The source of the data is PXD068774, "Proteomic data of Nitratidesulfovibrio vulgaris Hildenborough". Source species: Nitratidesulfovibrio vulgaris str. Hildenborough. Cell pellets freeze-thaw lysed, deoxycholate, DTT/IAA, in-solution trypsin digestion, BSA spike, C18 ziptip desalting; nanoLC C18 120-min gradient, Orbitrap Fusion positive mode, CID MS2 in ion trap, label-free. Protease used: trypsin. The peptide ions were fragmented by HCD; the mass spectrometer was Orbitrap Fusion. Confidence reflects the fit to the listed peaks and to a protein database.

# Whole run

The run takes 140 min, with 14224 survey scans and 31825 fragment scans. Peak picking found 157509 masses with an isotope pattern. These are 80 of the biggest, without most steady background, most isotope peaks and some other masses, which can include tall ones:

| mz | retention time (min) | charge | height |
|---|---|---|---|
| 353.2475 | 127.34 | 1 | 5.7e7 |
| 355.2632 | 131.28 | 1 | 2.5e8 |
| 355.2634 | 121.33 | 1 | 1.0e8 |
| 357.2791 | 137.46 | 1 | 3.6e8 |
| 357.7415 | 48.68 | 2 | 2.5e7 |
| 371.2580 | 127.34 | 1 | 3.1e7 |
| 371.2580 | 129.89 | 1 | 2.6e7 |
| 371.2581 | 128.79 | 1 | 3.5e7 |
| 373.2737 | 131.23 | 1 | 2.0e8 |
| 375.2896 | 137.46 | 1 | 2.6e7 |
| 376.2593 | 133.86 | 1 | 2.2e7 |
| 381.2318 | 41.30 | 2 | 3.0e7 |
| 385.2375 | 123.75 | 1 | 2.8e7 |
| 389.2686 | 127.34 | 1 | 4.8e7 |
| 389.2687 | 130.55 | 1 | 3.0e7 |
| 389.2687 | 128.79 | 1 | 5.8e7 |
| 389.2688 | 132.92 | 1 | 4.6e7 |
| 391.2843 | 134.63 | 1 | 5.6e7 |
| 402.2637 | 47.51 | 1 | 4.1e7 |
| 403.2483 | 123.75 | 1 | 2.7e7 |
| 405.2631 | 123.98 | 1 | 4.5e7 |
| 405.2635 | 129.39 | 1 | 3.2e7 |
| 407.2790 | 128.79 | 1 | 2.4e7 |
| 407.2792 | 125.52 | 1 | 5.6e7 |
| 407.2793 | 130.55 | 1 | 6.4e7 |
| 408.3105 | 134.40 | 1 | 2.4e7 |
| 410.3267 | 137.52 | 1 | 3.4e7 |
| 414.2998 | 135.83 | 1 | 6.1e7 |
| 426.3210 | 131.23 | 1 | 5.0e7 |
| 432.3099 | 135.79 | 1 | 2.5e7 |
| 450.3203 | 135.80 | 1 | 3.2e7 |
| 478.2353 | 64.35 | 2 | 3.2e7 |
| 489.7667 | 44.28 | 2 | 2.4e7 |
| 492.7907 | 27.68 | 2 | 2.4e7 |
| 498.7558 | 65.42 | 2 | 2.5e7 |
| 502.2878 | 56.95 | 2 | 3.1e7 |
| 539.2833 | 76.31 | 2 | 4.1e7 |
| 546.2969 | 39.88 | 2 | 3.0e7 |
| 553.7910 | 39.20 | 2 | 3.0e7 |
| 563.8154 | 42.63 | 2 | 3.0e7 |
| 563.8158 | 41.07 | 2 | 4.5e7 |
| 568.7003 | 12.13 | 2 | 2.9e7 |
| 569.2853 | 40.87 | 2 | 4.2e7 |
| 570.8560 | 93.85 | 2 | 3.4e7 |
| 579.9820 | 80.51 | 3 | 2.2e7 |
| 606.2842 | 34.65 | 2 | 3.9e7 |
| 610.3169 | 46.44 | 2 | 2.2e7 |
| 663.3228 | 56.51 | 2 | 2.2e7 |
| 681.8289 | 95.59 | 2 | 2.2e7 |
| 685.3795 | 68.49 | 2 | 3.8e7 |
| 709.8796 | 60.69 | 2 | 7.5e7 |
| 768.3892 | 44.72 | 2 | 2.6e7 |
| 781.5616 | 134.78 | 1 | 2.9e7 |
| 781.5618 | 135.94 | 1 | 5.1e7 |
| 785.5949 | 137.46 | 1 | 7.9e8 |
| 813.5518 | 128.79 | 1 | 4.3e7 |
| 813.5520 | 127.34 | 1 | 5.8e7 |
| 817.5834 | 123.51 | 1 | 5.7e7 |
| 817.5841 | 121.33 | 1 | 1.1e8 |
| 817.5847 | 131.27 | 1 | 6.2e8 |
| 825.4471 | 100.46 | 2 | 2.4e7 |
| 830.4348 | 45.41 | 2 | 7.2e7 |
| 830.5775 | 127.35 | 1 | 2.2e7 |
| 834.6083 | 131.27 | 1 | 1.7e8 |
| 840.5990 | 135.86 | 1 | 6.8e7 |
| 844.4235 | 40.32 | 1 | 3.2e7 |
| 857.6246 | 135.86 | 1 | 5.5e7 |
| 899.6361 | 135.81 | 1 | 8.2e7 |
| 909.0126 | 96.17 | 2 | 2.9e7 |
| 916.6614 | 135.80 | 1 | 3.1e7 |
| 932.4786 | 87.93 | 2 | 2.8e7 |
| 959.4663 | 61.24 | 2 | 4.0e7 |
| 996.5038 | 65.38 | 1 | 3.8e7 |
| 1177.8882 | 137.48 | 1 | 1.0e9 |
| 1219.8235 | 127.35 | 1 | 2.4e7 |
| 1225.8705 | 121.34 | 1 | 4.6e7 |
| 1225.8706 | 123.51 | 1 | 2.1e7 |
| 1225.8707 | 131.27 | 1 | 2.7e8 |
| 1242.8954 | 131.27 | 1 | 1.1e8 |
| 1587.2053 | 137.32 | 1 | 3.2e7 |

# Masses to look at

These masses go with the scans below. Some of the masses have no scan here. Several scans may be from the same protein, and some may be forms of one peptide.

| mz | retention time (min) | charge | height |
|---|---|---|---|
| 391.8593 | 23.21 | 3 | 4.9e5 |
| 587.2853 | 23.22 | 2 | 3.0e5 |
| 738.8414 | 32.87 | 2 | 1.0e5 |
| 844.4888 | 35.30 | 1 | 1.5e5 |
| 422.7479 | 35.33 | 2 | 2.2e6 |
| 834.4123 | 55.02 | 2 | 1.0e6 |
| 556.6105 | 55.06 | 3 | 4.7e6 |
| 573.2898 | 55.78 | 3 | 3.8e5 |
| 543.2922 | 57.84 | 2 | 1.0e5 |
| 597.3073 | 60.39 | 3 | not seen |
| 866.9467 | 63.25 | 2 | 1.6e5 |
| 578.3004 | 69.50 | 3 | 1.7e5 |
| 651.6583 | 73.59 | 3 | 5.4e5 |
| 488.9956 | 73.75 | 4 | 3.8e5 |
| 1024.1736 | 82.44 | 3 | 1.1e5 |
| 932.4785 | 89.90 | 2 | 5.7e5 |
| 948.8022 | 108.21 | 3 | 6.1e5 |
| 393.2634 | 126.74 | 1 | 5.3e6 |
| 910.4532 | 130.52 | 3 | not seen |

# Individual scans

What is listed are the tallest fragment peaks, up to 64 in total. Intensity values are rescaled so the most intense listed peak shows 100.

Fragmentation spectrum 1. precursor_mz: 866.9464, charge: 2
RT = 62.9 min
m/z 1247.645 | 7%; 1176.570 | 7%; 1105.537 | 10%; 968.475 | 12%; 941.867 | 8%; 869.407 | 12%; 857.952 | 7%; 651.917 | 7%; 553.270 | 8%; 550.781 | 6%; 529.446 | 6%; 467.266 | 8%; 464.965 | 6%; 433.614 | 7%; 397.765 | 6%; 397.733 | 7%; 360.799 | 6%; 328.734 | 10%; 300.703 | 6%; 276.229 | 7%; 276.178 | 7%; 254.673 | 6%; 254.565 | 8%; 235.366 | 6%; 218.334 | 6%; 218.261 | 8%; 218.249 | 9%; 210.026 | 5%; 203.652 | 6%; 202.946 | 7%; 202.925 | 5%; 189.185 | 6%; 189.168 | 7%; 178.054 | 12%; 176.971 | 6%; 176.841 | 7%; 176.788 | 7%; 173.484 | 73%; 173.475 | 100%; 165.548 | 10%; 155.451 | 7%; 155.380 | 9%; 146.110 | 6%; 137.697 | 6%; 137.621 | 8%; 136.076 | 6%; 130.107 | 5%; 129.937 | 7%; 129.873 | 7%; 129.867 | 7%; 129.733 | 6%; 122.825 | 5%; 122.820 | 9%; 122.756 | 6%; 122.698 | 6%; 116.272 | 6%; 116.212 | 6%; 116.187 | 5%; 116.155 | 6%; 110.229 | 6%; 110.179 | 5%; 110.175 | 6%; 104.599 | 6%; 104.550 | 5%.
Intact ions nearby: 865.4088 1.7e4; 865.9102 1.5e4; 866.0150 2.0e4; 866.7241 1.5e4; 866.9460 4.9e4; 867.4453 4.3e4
Annotated peaks: 869.41 [y_7] | 968.48 [y_8 +V] | 1105.54 [y_9 +H] | 553.27 [y_9^2] | 1176.57 [y_10 +A] | 857.95 [precursor-H2O^2] | 136.08 [imm Y]
Candidate peptides: {"GITIATAHVEYETATR": 0.90}
Source protein: Elongation factor Tu (tuf, Q727D5)

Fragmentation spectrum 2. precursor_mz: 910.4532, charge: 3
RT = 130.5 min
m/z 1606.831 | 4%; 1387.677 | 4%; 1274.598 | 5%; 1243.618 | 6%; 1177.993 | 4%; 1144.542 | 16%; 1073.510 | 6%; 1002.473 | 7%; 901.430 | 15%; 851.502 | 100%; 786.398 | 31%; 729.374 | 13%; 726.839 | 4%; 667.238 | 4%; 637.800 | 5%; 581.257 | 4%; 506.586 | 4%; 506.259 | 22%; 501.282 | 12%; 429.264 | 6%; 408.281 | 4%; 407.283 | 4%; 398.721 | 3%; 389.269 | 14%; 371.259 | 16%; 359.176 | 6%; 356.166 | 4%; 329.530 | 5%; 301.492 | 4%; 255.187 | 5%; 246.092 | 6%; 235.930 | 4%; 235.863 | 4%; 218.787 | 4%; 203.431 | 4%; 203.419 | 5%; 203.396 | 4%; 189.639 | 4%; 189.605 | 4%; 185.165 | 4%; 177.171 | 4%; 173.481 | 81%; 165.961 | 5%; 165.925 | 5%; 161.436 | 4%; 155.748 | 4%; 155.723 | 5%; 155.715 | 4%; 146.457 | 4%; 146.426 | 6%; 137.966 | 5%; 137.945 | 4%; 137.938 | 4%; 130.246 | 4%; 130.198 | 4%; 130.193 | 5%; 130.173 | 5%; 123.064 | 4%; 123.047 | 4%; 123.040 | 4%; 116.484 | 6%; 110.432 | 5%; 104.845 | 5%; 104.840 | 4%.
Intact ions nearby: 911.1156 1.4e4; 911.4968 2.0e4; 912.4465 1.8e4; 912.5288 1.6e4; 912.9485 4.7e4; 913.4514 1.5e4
Annotated peaks: 501.28 [y_4] | 729.37 [y_6 +PM] | 786.40 [y_7 +G] | 901.43 [y_8 +D] | 1002.47 [y_9 +T] | 1073.51 [y_10 +A] | 1144.54 [y_11 +A] | 1243.62 [y_12 +V] | 246.09 [b_2 +NM] | 359.18 [b_3 +I] | 1274.60 [b_13] | 1387.68 [b_14 +I]
Candidate peptides: {"NMITGAAQMDGAIIVVAATDGPMPQTR": 0.90}
Source protein: Elongation factor Tu (tuf, Q727D5)

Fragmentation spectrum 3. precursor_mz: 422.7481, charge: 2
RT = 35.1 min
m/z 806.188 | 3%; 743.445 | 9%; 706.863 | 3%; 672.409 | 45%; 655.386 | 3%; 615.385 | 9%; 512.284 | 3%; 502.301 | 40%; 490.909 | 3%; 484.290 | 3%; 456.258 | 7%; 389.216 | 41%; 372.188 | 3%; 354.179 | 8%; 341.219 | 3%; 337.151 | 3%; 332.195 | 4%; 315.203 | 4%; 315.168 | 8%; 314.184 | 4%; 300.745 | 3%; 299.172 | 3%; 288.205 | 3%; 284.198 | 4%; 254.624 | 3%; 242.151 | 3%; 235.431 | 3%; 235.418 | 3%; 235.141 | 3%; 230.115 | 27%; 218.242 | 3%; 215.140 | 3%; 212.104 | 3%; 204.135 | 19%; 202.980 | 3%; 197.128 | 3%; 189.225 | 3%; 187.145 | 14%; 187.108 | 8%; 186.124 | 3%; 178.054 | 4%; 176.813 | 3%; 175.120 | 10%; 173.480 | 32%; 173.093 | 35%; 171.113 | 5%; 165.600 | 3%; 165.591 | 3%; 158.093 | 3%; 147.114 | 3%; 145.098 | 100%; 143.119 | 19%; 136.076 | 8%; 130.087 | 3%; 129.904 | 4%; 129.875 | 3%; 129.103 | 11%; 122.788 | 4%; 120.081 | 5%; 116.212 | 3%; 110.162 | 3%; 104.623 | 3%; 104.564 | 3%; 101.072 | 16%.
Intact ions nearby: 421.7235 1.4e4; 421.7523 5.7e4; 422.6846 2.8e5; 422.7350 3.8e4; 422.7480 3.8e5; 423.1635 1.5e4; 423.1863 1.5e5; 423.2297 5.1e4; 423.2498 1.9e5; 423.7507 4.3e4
Annotated peaks: 147.11 [y_1 +K] | 204.14 [y_2 +G] | 332.20 [y_3 +Q] | 389.22 [y_4 +G] | 502.30 [y_5 +L] | 615.39 [y_6 +L] | 672.41 [y_7 +G] | 743.45 [y_8 +A] | 173.09 [b_2 +TA] | 230.12 [b_3 +G] | 129.10 [y_1-H2O] | 130.09 [y_1-NH3] | 186.12 [y_2-H2O] | 187.11 [y_2-NH3] | 314.18 [y_3-H2O] | 315.17 [y_3-NH3] | 372.19 [y_4-NH3] | 655.39 [y_7-NH3] | 212.10 [b_3-H2O] | 145.10 [a_2] | 143.12 [internal GL-CO] | 171.11 [internal GL] | 242.15 [internal AGL] | 284.20 [internal GLL] | 299.17 [internal LGQ] | 341.22 [internal GLLG] | 101.07 [imm Q]
Candidate peptides: {"TAGLLGQGK": 0.99}
Source protein: Elongation factor Tu (tuf, Q727D5)

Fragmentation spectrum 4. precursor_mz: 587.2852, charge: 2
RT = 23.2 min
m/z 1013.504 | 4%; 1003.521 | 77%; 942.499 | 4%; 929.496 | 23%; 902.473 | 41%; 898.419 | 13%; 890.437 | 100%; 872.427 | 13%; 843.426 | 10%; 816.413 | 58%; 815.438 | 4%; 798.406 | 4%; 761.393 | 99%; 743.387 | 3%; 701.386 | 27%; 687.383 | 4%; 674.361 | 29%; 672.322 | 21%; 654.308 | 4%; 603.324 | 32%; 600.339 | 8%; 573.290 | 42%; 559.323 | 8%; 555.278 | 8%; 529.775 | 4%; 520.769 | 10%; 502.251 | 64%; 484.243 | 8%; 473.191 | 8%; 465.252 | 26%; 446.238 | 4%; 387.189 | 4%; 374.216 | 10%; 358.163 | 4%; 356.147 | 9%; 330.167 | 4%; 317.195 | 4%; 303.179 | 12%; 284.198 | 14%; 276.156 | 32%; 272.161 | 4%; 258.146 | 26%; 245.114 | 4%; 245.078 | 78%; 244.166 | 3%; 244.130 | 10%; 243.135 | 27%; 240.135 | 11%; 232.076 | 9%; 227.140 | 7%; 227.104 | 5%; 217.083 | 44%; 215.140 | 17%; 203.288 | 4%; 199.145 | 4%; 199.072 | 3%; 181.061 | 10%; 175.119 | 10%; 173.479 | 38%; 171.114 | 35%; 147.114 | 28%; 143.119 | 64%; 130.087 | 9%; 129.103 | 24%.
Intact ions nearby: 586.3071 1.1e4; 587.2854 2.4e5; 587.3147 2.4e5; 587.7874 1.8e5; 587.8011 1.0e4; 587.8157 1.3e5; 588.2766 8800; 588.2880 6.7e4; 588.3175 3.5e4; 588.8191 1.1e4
Annotated peaks: 147.11 [y_1 +K] | 276.16 [y_2 +E] | 502.25 [y_4 +PE] | 573.29 [y_5 +A] | 701.39 [y_6 +K] | 816.41 [y_7 +D] | 929.50 [y_8 +I] | 465.25 [y_8^2] | 529.78 [y_9^2 +E] | 245.08 [b_2 +DE] | 358.16 [b_3 +I] | 473.19 [b_4 +D] | 672.32 [b_6 +KA] | 898.42 [b_8 +PE] | 129.10 [y_1-H2O] | 130.09 [y_1-NH3] | 258.15 [y_2-H2O] | 387.19 [y_3-H2O] | 484.24 [y_4-H2O] | 555.28 [y_5-H2O] | 798.41 [y_7-H2O] | 520.77 [y_9-H2O^2] | 654.31 [b_6-H2O] | 217.08 [a_2] | 330.17 [a_3] | 215.14 [internal EI-CO] | 227.10 [internal PE] | 243.14 [internal EI] | 244.13 [internal DK] | 356.15 [internal PEE]
Candidate peptides: {"DEIDKAPEEK": 0.99}
Source protein: Elongation factor Tu (tuf, Q727D5)

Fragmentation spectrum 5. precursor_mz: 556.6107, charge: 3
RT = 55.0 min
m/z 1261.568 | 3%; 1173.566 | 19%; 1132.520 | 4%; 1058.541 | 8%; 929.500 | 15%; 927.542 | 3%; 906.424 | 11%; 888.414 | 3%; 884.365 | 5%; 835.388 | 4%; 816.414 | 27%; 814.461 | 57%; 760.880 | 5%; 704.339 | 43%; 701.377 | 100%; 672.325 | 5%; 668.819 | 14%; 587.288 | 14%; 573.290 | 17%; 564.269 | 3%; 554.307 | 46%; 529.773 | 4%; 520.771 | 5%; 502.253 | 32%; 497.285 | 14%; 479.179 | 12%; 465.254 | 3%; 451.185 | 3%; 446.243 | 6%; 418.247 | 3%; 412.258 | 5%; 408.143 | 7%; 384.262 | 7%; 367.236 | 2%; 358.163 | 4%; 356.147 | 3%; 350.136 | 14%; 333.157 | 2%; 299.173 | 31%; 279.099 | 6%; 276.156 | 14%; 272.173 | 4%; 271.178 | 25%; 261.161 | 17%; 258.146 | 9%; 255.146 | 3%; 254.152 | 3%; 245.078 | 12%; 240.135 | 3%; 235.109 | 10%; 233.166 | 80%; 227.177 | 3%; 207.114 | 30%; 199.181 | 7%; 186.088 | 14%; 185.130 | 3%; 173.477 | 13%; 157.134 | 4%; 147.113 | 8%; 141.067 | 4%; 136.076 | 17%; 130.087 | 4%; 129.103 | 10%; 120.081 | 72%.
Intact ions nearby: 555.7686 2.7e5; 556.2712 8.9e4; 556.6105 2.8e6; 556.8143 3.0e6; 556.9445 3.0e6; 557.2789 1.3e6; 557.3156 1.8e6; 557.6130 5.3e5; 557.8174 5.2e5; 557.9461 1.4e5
Against scan 4, the neutral mass is about 494.25 Da heavier. The peaks in common include scan 4's y_1, y_2, y_4, y_5, y_7, y_8, y_8^2 and y_9^2.
Annotated peaks: 147.11 [y_1 +K] | 276.16 [y_2 +E] | 502.25 [y_4 +PE] | 573.29 [y_5 +A] | 816.41 [y_7 +DK] | 929.50 [y_8 +I] | 465.25 [y_8^2] | 1058.54 [y_9 +E] | 529.77 [y_9^2] | 1173.57 [y_10 +D] | 587.29 [y_10^2] | 668.82 [y_11^2 +Y] | 704.34 [y_12^2 +A] | 760.88 [y_13^2 +I] | 261.16 [b_2 +FI] | 129.10 [y_1-H2O] | 130.09 [y_1-NH3] | 258.15 [y_2-H2O] | 520.77 [y_9-H2O^2] | 233.17 [a_2] | 157.13 [internal IA-CO] | 185.13 [internal IA] | 207.11 [internal AY-CO] | 235.11 [internal AY] | 245.08 [internal DE] | 279.10 [internal YD] | 350.14 [internal AYD] | 356.15 [internal PEE] | 358.16 [internal DEI] | 408.14 [internal YDE] | 479.18 [internal AYDE] | 120.08 [imm F] | 136.08 [imm Y]
Candidate peptides: {"FIAYDEIDKAPEEK": 0.99}
Source protein: Elongation factor Tu (tuf, Q727D5)

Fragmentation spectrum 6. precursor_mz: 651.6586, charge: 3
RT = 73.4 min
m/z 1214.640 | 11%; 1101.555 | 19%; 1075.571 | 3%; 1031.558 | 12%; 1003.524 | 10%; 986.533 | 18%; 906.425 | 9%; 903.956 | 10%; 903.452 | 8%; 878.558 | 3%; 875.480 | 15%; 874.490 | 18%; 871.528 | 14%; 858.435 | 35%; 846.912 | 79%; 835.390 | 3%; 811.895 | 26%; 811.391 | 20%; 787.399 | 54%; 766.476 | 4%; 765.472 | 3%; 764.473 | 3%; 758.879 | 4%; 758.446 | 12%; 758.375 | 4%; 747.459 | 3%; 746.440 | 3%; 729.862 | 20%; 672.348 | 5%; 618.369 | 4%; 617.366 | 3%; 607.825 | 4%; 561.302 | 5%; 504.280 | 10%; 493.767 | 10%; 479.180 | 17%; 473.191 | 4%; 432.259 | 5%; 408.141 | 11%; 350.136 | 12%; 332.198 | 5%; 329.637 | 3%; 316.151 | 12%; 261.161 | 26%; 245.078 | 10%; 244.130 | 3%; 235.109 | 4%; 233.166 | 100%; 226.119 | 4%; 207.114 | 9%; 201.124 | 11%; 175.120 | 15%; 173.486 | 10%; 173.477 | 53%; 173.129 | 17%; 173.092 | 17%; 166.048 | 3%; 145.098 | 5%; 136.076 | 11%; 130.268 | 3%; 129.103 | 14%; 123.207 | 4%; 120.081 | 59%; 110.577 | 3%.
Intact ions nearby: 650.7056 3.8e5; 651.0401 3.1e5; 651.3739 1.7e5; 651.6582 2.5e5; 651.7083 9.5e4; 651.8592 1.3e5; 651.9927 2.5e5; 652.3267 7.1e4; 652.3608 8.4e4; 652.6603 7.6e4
Compared with scan 5, this peptide measures about 285.14 Da heavier. Recurring here: scan 5's b_2. Moved by the same mass: that scan's y_1 to 432.26 (y_3 here), y_2 to 561.30 (y_4 here), y_4 to 787.40 (y_6 here), y_5 to 858.44 (y_7 here), y_7 to 1101.56 (y_9 here).
Annotated peaks: 175.12 [y_1 +R] | 432.26 [y_3 +KE] | 561.30 [y_4 +E] | 787.40 [y_6 +PE] | 858.44 [y_7 +A] | 986.53 [y_8 +K] | 493.77 [y_8^2] | 1101.56 [y_9 +D] | 1214.64 [y_10 +I] | 607.83 [y_10^2] | 672.35 [y_11^2 +E] | 729.86 [y_12^2 +D] | 811.39 [y_13^2 +Y] | 846.91 [y_14^2 +A] | 903.45 [y_15^2 +I] | 261.16 [b_2 +FI] | 332.20 [b_3 +A] | 233.17 [a_2] | 207.11 [internal AY-CO] | 235.11 [internal AY] | 244.13 [internal DK] | 245.08 [internal DE] | 350.14 [internal AYD] | 408.14 [internal YDE] | 473.19 [internal DEID] | 479.18 [internal AYDE] | 120.08 [imm F] | 136.08 [imm Y] | 811.90 [y_13^2 iso1] | 903.96 [y_15^2 iso1]
Candidate peptides: {"FIAYDEIDKAPEEKER": 0.99}
Source protein: Elongation factor Tu (tuf, Q727D5)

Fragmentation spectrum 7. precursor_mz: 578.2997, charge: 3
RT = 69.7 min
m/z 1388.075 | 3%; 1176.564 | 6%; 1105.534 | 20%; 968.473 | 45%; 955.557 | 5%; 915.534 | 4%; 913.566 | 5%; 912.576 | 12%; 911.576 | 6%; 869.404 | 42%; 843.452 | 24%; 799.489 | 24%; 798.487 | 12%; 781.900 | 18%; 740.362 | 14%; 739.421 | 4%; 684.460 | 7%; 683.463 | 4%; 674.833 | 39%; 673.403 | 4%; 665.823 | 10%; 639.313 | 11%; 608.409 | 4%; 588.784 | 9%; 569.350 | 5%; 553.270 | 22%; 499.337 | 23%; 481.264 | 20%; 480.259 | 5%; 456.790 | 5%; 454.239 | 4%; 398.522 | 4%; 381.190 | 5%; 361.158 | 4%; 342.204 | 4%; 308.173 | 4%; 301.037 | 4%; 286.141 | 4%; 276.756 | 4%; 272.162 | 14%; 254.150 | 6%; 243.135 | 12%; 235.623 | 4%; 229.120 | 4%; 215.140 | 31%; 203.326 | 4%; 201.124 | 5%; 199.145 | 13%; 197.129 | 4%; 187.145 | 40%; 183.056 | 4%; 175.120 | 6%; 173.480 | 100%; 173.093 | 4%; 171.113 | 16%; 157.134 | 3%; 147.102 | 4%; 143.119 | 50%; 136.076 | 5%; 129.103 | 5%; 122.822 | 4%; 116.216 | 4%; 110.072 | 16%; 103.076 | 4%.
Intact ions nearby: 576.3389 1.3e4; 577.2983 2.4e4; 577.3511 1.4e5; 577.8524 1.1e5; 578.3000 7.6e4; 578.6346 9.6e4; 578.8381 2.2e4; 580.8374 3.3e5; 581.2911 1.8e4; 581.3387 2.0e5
Same neutral mass as scan 1, in a different charge state, but 7 min later. Recurring here: scan 1's y_7, y_8, y_9, y_9^2 and y_10.
Annotated peaks: 175.12 [y_1 +R] | 740.36 [y_6] | 869.40 [y_7 +E] | 968.47 [y_8 +V] | 1105.53 [y_9 +H] | 553.27 [y_9^2] | 1176.56 [y_10 +A] | 588.78 [y_10^2] | 639.31 [y_11^2 +T] | 674.83 [y_12^2 +A] | 781.90 [y_14^2 +TI] | 171.11 [b_2 +GI] | 272.16 [b_3 +T] | 665.82 [y_12-H2O^2] | 254.15 [b_3-H2O] | 143.12 [a_2] | 173.09 [internal AT] | 187.15 [internal IT-CO] | 197.13 [internal IT-H2O] | 201.12 [internal VE-CO] | 215.14 [internal IT] | 229.12 [internal VE] | 308.17 [internal AHV] | 381.19 [internal ATAH] | 110.07 [imm H] | 136.08 [imm Y]
Candidate peptides: {"GITIATAHVEYETATR": 0.99}
Source protein: Elongation factor Tu (tuf, Q727D5)
Looks chimeric with: ELLDALPVKR, charge 2, m/z 577.35; its peaks: 243.14 [b_2] | 499.34 [y_4] | 683.46 [y_6] | 798.49 [y_7] | 911.58 [y_8]

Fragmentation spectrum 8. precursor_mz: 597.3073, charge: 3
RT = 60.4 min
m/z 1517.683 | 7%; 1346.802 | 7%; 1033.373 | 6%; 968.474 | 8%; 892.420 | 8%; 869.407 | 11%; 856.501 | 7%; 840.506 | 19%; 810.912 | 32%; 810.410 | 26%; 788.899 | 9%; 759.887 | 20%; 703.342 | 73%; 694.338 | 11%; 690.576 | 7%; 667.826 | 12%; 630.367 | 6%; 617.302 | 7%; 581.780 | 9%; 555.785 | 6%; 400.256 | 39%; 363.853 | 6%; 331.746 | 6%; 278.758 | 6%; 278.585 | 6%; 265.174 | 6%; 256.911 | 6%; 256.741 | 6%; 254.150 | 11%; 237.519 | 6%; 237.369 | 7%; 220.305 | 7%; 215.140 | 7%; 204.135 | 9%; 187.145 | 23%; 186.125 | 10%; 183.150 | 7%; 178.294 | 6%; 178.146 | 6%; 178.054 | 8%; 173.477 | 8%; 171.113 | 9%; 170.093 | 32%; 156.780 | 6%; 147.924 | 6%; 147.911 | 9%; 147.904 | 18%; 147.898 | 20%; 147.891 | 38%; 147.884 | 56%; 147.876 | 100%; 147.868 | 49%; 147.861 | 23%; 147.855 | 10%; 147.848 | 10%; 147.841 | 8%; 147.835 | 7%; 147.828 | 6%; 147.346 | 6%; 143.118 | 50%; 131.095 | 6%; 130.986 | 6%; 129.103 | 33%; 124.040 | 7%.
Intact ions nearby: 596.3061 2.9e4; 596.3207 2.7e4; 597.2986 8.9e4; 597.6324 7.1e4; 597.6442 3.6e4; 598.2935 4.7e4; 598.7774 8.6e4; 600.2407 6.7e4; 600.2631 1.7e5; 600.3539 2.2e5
Compared with scan 1, the neutral mass is about 57.02 Da heavier. The peaks in common include scan 1's y_7 and y_8. Shifted by that mass, divided by the ion's charge: scan 1's y_9^2 to 581.78.
Annotated peaks: 869.41 [y_7] | 968.47 [y_8 +V] | 581.78 [y_9^2 +H[+57.0215]] | 617.30 [y_10^2 +A] | 667.83 [y_11^2 +T] | 703.34 [y_12^2 +A] | 759.89 [y_13^2 +I] | 810.41 [y_14^2 +T] | 171.11 [b_2 +GI] | 694.34 [y_12-H2O^2] | 254.15 [b_3-H2O] | 143.12 [a_2] | 810.91 [y_14^2 iso1]
Candidate peptides: {"GITIATAH[+57.0215]VEYETATR": 0.90}
Source protein: Elongation factor Tu (tuf, Q727D5)

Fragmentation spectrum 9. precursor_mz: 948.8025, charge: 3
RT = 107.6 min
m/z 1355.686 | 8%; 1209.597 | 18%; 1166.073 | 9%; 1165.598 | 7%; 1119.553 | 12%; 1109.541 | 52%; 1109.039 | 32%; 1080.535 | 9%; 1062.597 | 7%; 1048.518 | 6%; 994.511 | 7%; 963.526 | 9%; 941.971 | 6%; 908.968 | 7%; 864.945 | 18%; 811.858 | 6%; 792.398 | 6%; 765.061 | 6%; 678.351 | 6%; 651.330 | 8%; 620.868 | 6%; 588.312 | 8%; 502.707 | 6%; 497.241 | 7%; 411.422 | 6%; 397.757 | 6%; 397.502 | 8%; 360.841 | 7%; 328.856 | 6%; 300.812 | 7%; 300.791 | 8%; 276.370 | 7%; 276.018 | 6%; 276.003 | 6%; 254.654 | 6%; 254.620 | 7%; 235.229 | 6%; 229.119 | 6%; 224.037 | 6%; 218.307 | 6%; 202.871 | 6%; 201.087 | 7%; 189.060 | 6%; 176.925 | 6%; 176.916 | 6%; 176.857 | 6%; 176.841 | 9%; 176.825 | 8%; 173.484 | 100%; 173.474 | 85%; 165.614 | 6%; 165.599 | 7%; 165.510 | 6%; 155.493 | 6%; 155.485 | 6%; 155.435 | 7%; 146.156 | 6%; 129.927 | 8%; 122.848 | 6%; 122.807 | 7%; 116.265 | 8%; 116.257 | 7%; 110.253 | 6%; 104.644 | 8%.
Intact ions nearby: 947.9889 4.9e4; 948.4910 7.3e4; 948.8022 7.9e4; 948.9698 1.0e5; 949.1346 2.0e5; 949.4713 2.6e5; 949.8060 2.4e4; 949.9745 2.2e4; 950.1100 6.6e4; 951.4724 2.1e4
Annotated peaks: 792.40 [y_7] | 1048.52 [y_9 +QQ] | 1119.55 [y_10 +A] | 1355.69 [y_12 +HV] | 678.35 [y_12^2] | 864.95 [y_15^2 +PLY] | 994.51 [y_18^2 +ATS] | 1080.54 [y_20^2 +GD] | 1109.04 [y_21^2 +G] | 1165.60 [y_22^2 +L] | 201.09 [b_2 +EA] | 497.24 [b_5-H2O] | 1109.54 [y_21^2 iso1]
Candidate peptides: {"EAVQSLGGDATSPLYHVAQQGVAEFNR": 0.90}
Source protein: TolQ protein (tolQ-2, Q726K8)

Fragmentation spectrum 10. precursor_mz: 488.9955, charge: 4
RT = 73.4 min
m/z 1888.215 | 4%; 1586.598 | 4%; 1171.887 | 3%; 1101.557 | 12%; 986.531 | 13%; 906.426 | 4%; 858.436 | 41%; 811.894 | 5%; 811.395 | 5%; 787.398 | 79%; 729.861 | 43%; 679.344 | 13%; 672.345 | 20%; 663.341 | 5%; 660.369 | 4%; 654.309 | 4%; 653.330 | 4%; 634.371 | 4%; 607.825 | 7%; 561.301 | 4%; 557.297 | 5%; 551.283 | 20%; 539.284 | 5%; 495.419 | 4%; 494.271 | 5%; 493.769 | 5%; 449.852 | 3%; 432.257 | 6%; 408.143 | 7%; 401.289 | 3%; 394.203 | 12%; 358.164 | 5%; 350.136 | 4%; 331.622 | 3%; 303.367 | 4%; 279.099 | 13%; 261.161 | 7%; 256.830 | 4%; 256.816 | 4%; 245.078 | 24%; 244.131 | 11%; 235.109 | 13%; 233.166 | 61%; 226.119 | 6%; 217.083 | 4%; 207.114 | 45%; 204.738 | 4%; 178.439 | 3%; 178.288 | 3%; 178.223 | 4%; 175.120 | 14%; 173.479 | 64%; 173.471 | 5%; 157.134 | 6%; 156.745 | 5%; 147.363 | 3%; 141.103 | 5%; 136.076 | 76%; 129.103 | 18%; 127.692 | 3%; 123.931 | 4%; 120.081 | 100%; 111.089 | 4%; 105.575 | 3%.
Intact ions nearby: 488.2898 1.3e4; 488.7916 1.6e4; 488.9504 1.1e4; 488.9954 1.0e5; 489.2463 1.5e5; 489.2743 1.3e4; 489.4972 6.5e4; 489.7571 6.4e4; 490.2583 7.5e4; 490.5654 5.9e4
Same neutral mass as scan 6, at another charge and at about the same time. Shared peaks include scan 6's y_7, y_8, y_8^2, y_9, y_10^2, y_11^2, y_12^2 and y_13^2.
Annotated peaks: 175.12 [y_1 +R] | 432.26 [y_3 +KE] | 561.30 [y_4 +E] | 787.40 [y_6 +PE] | 394.20 [y_6^2] | 858.44 [y_7 +A] | 986.53 [y_8 +K] | 493.77 [y_8^2] | 1101.56 [y_9 +D] | 551.28 [y_9^2] | 607.83 [y_10^2 +I] | 672.35 [y_11^2 +E] | 729.86 [y_12^2 +D] | 811.40 [y_13^2 +Y] | 261.16 [b_2 +FI] | 663.34 [y_11-H2O^2] | 233.17 [a_2] | 207.11 [internal AY-CO] | 217.08 [internal DE-CO] | 235.11 [internal AY] | 244.13 [internal DK] | 245.08 [internal DE] | 279.10 [internal YD] | 350.14 [internal AYD] | 358.16 [internal DEI] | 408.14 [internal YDE] | 120.08 [imm F] | 136.08 [imm Y] | 494.27 [y_8^2 iso1] | 811.89 [y_13^2 iso1]
Candidate peptides: {"FIAYDEIDKAPEEKER": 0.99}
Source protein: Elongation factor Tu (tuf, Q727D5)

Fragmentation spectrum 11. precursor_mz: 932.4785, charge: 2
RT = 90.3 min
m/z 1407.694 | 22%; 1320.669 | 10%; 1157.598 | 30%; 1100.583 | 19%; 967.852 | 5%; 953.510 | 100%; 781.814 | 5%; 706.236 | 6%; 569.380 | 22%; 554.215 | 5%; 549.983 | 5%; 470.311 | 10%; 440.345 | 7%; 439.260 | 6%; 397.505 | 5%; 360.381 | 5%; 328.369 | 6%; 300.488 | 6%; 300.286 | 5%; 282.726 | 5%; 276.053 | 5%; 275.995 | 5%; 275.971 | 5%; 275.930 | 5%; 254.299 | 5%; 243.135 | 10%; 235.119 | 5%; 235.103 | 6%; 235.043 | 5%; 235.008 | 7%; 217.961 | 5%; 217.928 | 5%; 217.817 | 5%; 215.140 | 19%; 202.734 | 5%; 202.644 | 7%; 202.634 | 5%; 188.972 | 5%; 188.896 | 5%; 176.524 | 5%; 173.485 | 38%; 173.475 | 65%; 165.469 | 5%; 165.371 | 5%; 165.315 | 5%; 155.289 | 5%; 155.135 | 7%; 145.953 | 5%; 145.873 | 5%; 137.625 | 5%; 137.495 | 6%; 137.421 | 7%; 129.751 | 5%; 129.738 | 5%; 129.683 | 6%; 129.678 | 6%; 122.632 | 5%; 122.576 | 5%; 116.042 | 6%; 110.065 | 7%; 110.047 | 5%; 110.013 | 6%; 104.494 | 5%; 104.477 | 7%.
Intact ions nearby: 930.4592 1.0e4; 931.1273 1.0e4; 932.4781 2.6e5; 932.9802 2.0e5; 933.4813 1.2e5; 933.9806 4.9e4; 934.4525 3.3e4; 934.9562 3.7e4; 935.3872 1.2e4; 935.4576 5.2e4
Annotated peaks: 470.31 [y_4] | 569.38 [y_5 +V] | 953.51 [y_9] | 1100.58 [y_10 +F] | 1157.60 [y_11 +G] | 1320.67 [y_12 +Y] | 1407.69 [y_13 +S] | 243.14 [b_2 +EL] | 439.26 [b_4-H2O] | 215.14 [a_2]
Candidate peptides: {"ELLTSYGFPGDDVPVVR": 0.99}
Source protein: Elongation factor Tu (tuf, Q727D5)

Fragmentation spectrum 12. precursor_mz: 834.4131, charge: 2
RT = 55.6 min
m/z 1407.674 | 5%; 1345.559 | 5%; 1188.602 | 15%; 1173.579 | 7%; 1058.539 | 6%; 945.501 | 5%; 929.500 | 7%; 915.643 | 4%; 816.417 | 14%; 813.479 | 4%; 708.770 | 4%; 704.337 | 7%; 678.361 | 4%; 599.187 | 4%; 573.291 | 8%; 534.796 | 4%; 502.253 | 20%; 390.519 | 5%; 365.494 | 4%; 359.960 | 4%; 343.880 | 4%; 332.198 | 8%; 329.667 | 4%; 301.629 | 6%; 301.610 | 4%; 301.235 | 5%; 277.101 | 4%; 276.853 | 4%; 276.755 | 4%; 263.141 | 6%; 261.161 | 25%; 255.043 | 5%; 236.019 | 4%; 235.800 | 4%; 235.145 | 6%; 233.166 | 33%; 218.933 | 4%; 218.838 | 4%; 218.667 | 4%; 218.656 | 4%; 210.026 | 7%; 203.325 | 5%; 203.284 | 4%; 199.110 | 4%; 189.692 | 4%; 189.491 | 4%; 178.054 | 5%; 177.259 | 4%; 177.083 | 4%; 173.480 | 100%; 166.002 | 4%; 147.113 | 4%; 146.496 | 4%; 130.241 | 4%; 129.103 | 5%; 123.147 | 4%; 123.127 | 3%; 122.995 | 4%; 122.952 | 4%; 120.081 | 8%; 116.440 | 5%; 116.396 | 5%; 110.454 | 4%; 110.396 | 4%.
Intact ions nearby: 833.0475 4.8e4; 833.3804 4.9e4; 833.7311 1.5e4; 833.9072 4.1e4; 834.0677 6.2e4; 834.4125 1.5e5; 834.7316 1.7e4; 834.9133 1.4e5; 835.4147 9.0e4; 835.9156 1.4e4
The same neutral mass as scan 5, at another charge. The peaks in common include scan 5's y_1, y_4, y_5, y_7, y_8, y_9, y_10 and y_12^2.
Annotated peaks: 147.11 [y_1 +K] | 502.25 [y_4 +PEE] | 573.29 [y_5 +A] | 816.42 [y_7 +DK] | 929.50 [y_8 +I] | 1058.54 [y_9 +E] | 1173.58 [y_10 +D] | 1407.67 [y_12 +AY] | 704.34 [y_12^2] | 261.16 [b_2 +FI] | 332.20 [b_3 +A] | 129.10 [y_1-H2O] | 233.17 [a_2] | 120.08 [imm F]
Candidate peptides: {"FIAYDEIDKAPEEK": 0.99}
Source protein: Elongation factor Tu (tuf, Q727D5)

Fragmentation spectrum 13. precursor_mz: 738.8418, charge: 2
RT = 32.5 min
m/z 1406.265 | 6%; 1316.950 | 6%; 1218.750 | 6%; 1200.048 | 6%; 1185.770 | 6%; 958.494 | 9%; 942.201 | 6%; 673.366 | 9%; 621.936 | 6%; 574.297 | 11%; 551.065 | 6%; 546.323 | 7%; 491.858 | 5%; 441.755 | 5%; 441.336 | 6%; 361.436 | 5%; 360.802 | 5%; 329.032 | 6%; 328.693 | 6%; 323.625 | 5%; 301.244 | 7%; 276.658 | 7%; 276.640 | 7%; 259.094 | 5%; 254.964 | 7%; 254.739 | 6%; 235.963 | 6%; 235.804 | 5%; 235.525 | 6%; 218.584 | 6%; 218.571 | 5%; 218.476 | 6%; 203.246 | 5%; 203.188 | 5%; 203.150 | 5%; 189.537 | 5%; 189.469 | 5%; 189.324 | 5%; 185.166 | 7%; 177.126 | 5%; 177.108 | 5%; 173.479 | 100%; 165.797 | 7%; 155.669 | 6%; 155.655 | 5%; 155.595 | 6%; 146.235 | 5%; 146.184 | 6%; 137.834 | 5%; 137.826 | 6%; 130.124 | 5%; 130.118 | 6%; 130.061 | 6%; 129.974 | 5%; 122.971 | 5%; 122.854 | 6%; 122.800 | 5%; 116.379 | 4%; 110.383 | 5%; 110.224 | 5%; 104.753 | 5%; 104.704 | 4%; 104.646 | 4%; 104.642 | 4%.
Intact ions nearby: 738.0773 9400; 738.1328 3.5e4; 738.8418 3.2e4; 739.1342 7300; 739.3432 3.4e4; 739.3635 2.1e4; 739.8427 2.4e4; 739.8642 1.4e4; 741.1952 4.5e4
Annotated peaks: 574.30 [y_5] | 673.37 [y_6 +V] | 958.49 [y_9 +GEV]
Candidate peptides: {"EMGNSGEVVADNVR": 0.60}
Source protein: TolQ protein (tolQ-2, Q726K8), if the peptide is right

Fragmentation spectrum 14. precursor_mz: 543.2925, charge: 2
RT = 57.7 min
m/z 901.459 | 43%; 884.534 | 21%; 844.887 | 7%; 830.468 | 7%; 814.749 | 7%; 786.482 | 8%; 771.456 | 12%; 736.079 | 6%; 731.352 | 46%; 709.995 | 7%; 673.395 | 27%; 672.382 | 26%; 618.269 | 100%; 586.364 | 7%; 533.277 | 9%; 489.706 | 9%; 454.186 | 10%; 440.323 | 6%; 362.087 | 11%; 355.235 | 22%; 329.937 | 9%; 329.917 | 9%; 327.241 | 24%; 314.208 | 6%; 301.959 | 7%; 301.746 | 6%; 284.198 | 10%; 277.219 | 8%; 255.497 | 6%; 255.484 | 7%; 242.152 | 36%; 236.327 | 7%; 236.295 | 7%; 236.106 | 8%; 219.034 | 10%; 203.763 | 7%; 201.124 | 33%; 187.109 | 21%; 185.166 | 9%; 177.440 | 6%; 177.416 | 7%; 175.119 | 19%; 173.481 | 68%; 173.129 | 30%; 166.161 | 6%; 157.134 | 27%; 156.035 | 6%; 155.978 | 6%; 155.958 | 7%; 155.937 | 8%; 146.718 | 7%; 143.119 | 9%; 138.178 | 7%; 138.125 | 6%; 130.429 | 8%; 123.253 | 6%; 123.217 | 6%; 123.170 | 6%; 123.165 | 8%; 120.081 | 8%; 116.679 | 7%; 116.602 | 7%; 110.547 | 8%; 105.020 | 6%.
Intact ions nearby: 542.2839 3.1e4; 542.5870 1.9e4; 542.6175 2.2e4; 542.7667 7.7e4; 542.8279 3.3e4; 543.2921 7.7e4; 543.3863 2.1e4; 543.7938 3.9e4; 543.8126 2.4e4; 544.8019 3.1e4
Annotated peaks: 175.12 [y_1 +R] | 618.27 [y_5] | 731.35 [y_6 +I] | 901.46 [y_8 +GI] | 242.15 [b_3 +ALG] | 355.24 [b_4 +I] | 157.13 [a_2] | 327.24 [a_4] | 284.20 [internal LGI]
Candidate peptides: {"ALGIIPGEC[+57.0215]R": 0.99}
Source protein: Imidazole glycerol phosphate synthase subunit HisH (hisH, P61779)

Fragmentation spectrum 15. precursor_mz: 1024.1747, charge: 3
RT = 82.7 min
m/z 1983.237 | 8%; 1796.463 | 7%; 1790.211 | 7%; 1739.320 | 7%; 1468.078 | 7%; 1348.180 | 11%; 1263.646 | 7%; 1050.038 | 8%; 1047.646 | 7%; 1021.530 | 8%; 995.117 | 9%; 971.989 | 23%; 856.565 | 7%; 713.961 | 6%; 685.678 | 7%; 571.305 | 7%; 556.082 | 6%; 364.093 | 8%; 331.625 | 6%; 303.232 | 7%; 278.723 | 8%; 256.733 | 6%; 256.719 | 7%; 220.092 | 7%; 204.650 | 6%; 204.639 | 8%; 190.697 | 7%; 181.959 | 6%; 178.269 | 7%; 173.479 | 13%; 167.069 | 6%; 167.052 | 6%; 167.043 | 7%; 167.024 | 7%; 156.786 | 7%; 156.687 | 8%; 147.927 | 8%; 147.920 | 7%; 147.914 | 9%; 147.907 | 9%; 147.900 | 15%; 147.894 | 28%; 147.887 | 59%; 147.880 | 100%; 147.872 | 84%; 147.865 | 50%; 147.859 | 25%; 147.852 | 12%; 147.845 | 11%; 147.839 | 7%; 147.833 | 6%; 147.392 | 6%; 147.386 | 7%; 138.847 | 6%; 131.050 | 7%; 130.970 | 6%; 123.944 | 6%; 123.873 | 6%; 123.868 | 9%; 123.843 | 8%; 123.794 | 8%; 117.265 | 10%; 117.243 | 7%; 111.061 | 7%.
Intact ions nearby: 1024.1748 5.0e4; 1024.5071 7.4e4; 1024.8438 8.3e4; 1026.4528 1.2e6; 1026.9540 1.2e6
Annotated peaks: 971.99 [y_18^2] | 1021.53 [y_19^2 +V] | 1050.04 [y_20^2 +G] | 1263.65 [y_24^2]
Candidate peptides: {"STTSPADQLAGVPVRPAADDADQAYGEVLR": 0.60}
Source protein: Uncharacterized protein (DVU_0320, Q72F94), if the peptide is right

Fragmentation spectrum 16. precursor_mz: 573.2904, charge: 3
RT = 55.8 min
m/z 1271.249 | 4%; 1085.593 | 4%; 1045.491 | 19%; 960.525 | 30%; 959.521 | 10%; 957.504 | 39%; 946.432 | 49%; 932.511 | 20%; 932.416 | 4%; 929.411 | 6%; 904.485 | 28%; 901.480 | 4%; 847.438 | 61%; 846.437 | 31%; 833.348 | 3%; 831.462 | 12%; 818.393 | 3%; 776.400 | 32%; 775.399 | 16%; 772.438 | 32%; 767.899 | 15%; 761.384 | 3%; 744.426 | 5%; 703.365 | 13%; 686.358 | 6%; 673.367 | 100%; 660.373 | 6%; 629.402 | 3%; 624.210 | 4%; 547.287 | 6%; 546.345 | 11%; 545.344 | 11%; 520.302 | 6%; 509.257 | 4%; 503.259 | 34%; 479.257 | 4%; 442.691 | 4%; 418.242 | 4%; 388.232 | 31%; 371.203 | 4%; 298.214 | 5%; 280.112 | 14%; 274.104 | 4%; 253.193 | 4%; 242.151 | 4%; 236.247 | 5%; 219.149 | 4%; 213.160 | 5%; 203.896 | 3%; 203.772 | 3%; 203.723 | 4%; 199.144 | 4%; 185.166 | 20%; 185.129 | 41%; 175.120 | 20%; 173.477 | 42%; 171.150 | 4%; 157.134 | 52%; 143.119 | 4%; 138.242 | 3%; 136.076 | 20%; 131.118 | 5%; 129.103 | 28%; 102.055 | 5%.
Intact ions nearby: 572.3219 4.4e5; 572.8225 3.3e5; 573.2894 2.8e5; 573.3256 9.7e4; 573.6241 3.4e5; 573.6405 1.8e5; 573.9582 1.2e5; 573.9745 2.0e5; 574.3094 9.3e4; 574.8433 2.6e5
Annotated peaks: 175.12 [y_1 +R] | 388.23 [y_3 +NV] | 503.26 [y_4 +D] | 673.37 [y_6 +VA] | 772.44 [y_7 +V] | 901.48 [y_8 +E] | 946.43 [b_9] | 1045.49 [b_10 +V] | 371.20 [y_3-NH3] | 929.41 [b_9-NH3] | 274.10 [internal SGE] | 102.06 [imm E]
Candidate peptides: {"LKEMGNSGEVVADNVR": 0.90}
Source protein: TolQ protein (tolQ-2, Q726K8)
Looks chimeric with: ALIADDSGLIR, charge 2, m/z 572.32; its peaks: 185.13 [b_2] | 298.21 [b_3] | 545.34 [y_5] | 660.37 [y_6] | 775.40 [y_7] | 846.44 [y_8] | 959.52 [y_9]

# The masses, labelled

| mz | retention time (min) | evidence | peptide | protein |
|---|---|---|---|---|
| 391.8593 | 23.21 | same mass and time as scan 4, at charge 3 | DEIDKAPEEK | tuf |
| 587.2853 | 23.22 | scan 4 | DEIDKAPEEK | tuf |
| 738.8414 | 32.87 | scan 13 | EMGNSGEVVADNVR (uncertain) | tolQ-2, if the peptide is right |
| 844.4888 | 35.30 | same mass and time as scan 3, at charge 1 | TAGLLGQGK | tuf |
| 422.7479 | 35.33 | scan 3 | TAGLLGQGK | tuf |
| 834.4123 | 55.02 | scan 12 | FIAYDEIDKAPEEK | tuf |
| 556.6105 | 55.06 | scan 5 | FIAYDEIDKAPEEK | tuf |
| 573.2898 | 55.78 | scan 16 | LKEMGNSGEVVADNVR | tolQ-2 |
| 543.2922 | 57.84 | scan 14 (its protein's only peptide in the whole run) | ALGIIPGEC[+57.0215]R | hisH (rests on one peptide) |
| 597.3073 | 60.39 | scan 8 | GITIATAH[+57.0215]VEYETATR | tuf |
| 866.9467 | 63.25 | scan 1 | GITIATAHVEYETATR | tuf |
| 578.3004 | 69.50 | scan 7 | GITIATAHVEYETATR | tuf |
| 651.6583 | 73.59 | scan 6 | FIAYDEIDKAPEEKER | tuf |
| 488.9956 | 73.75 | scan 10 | FIAYDEIDKAPEEKER | tuf |
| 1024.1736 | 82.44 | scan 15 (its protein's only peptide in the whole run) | STTSPADQLAGVPVRPAADDADQAYGEVLR (uncertain) | Uncharacterized protein (Q72F94), if the peptide is right (rests on one peptide) |
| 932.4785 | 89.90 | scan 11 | ELLTSYGFPGDDVPVVR | tuf |
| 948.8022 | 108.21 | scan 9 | EAVQSLGGDATSPLYHVAQQGVAEFNR | tolQ-2 |
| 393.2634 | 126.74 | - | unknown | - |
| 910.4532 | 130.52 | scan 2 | NMITGAAQMDGAIIVVAATDGPMPQTR | tuf |

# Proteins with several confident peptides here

- Scans 1, 2, 3, 4, 5, 6, 7, 8, 10, 11 and 12: 7 peptides of Elongation factor Tu (tuf, Q727D5). These scans cover residues 35-75, 91-117 and 156-172 of its 397 residues.
- Scans 9 and 16: 2 peptides of TolQ protein (tolQ-2, Q726K8). These scans cover residues 63-105 of its 230 residues. Scan 13 may belong here too.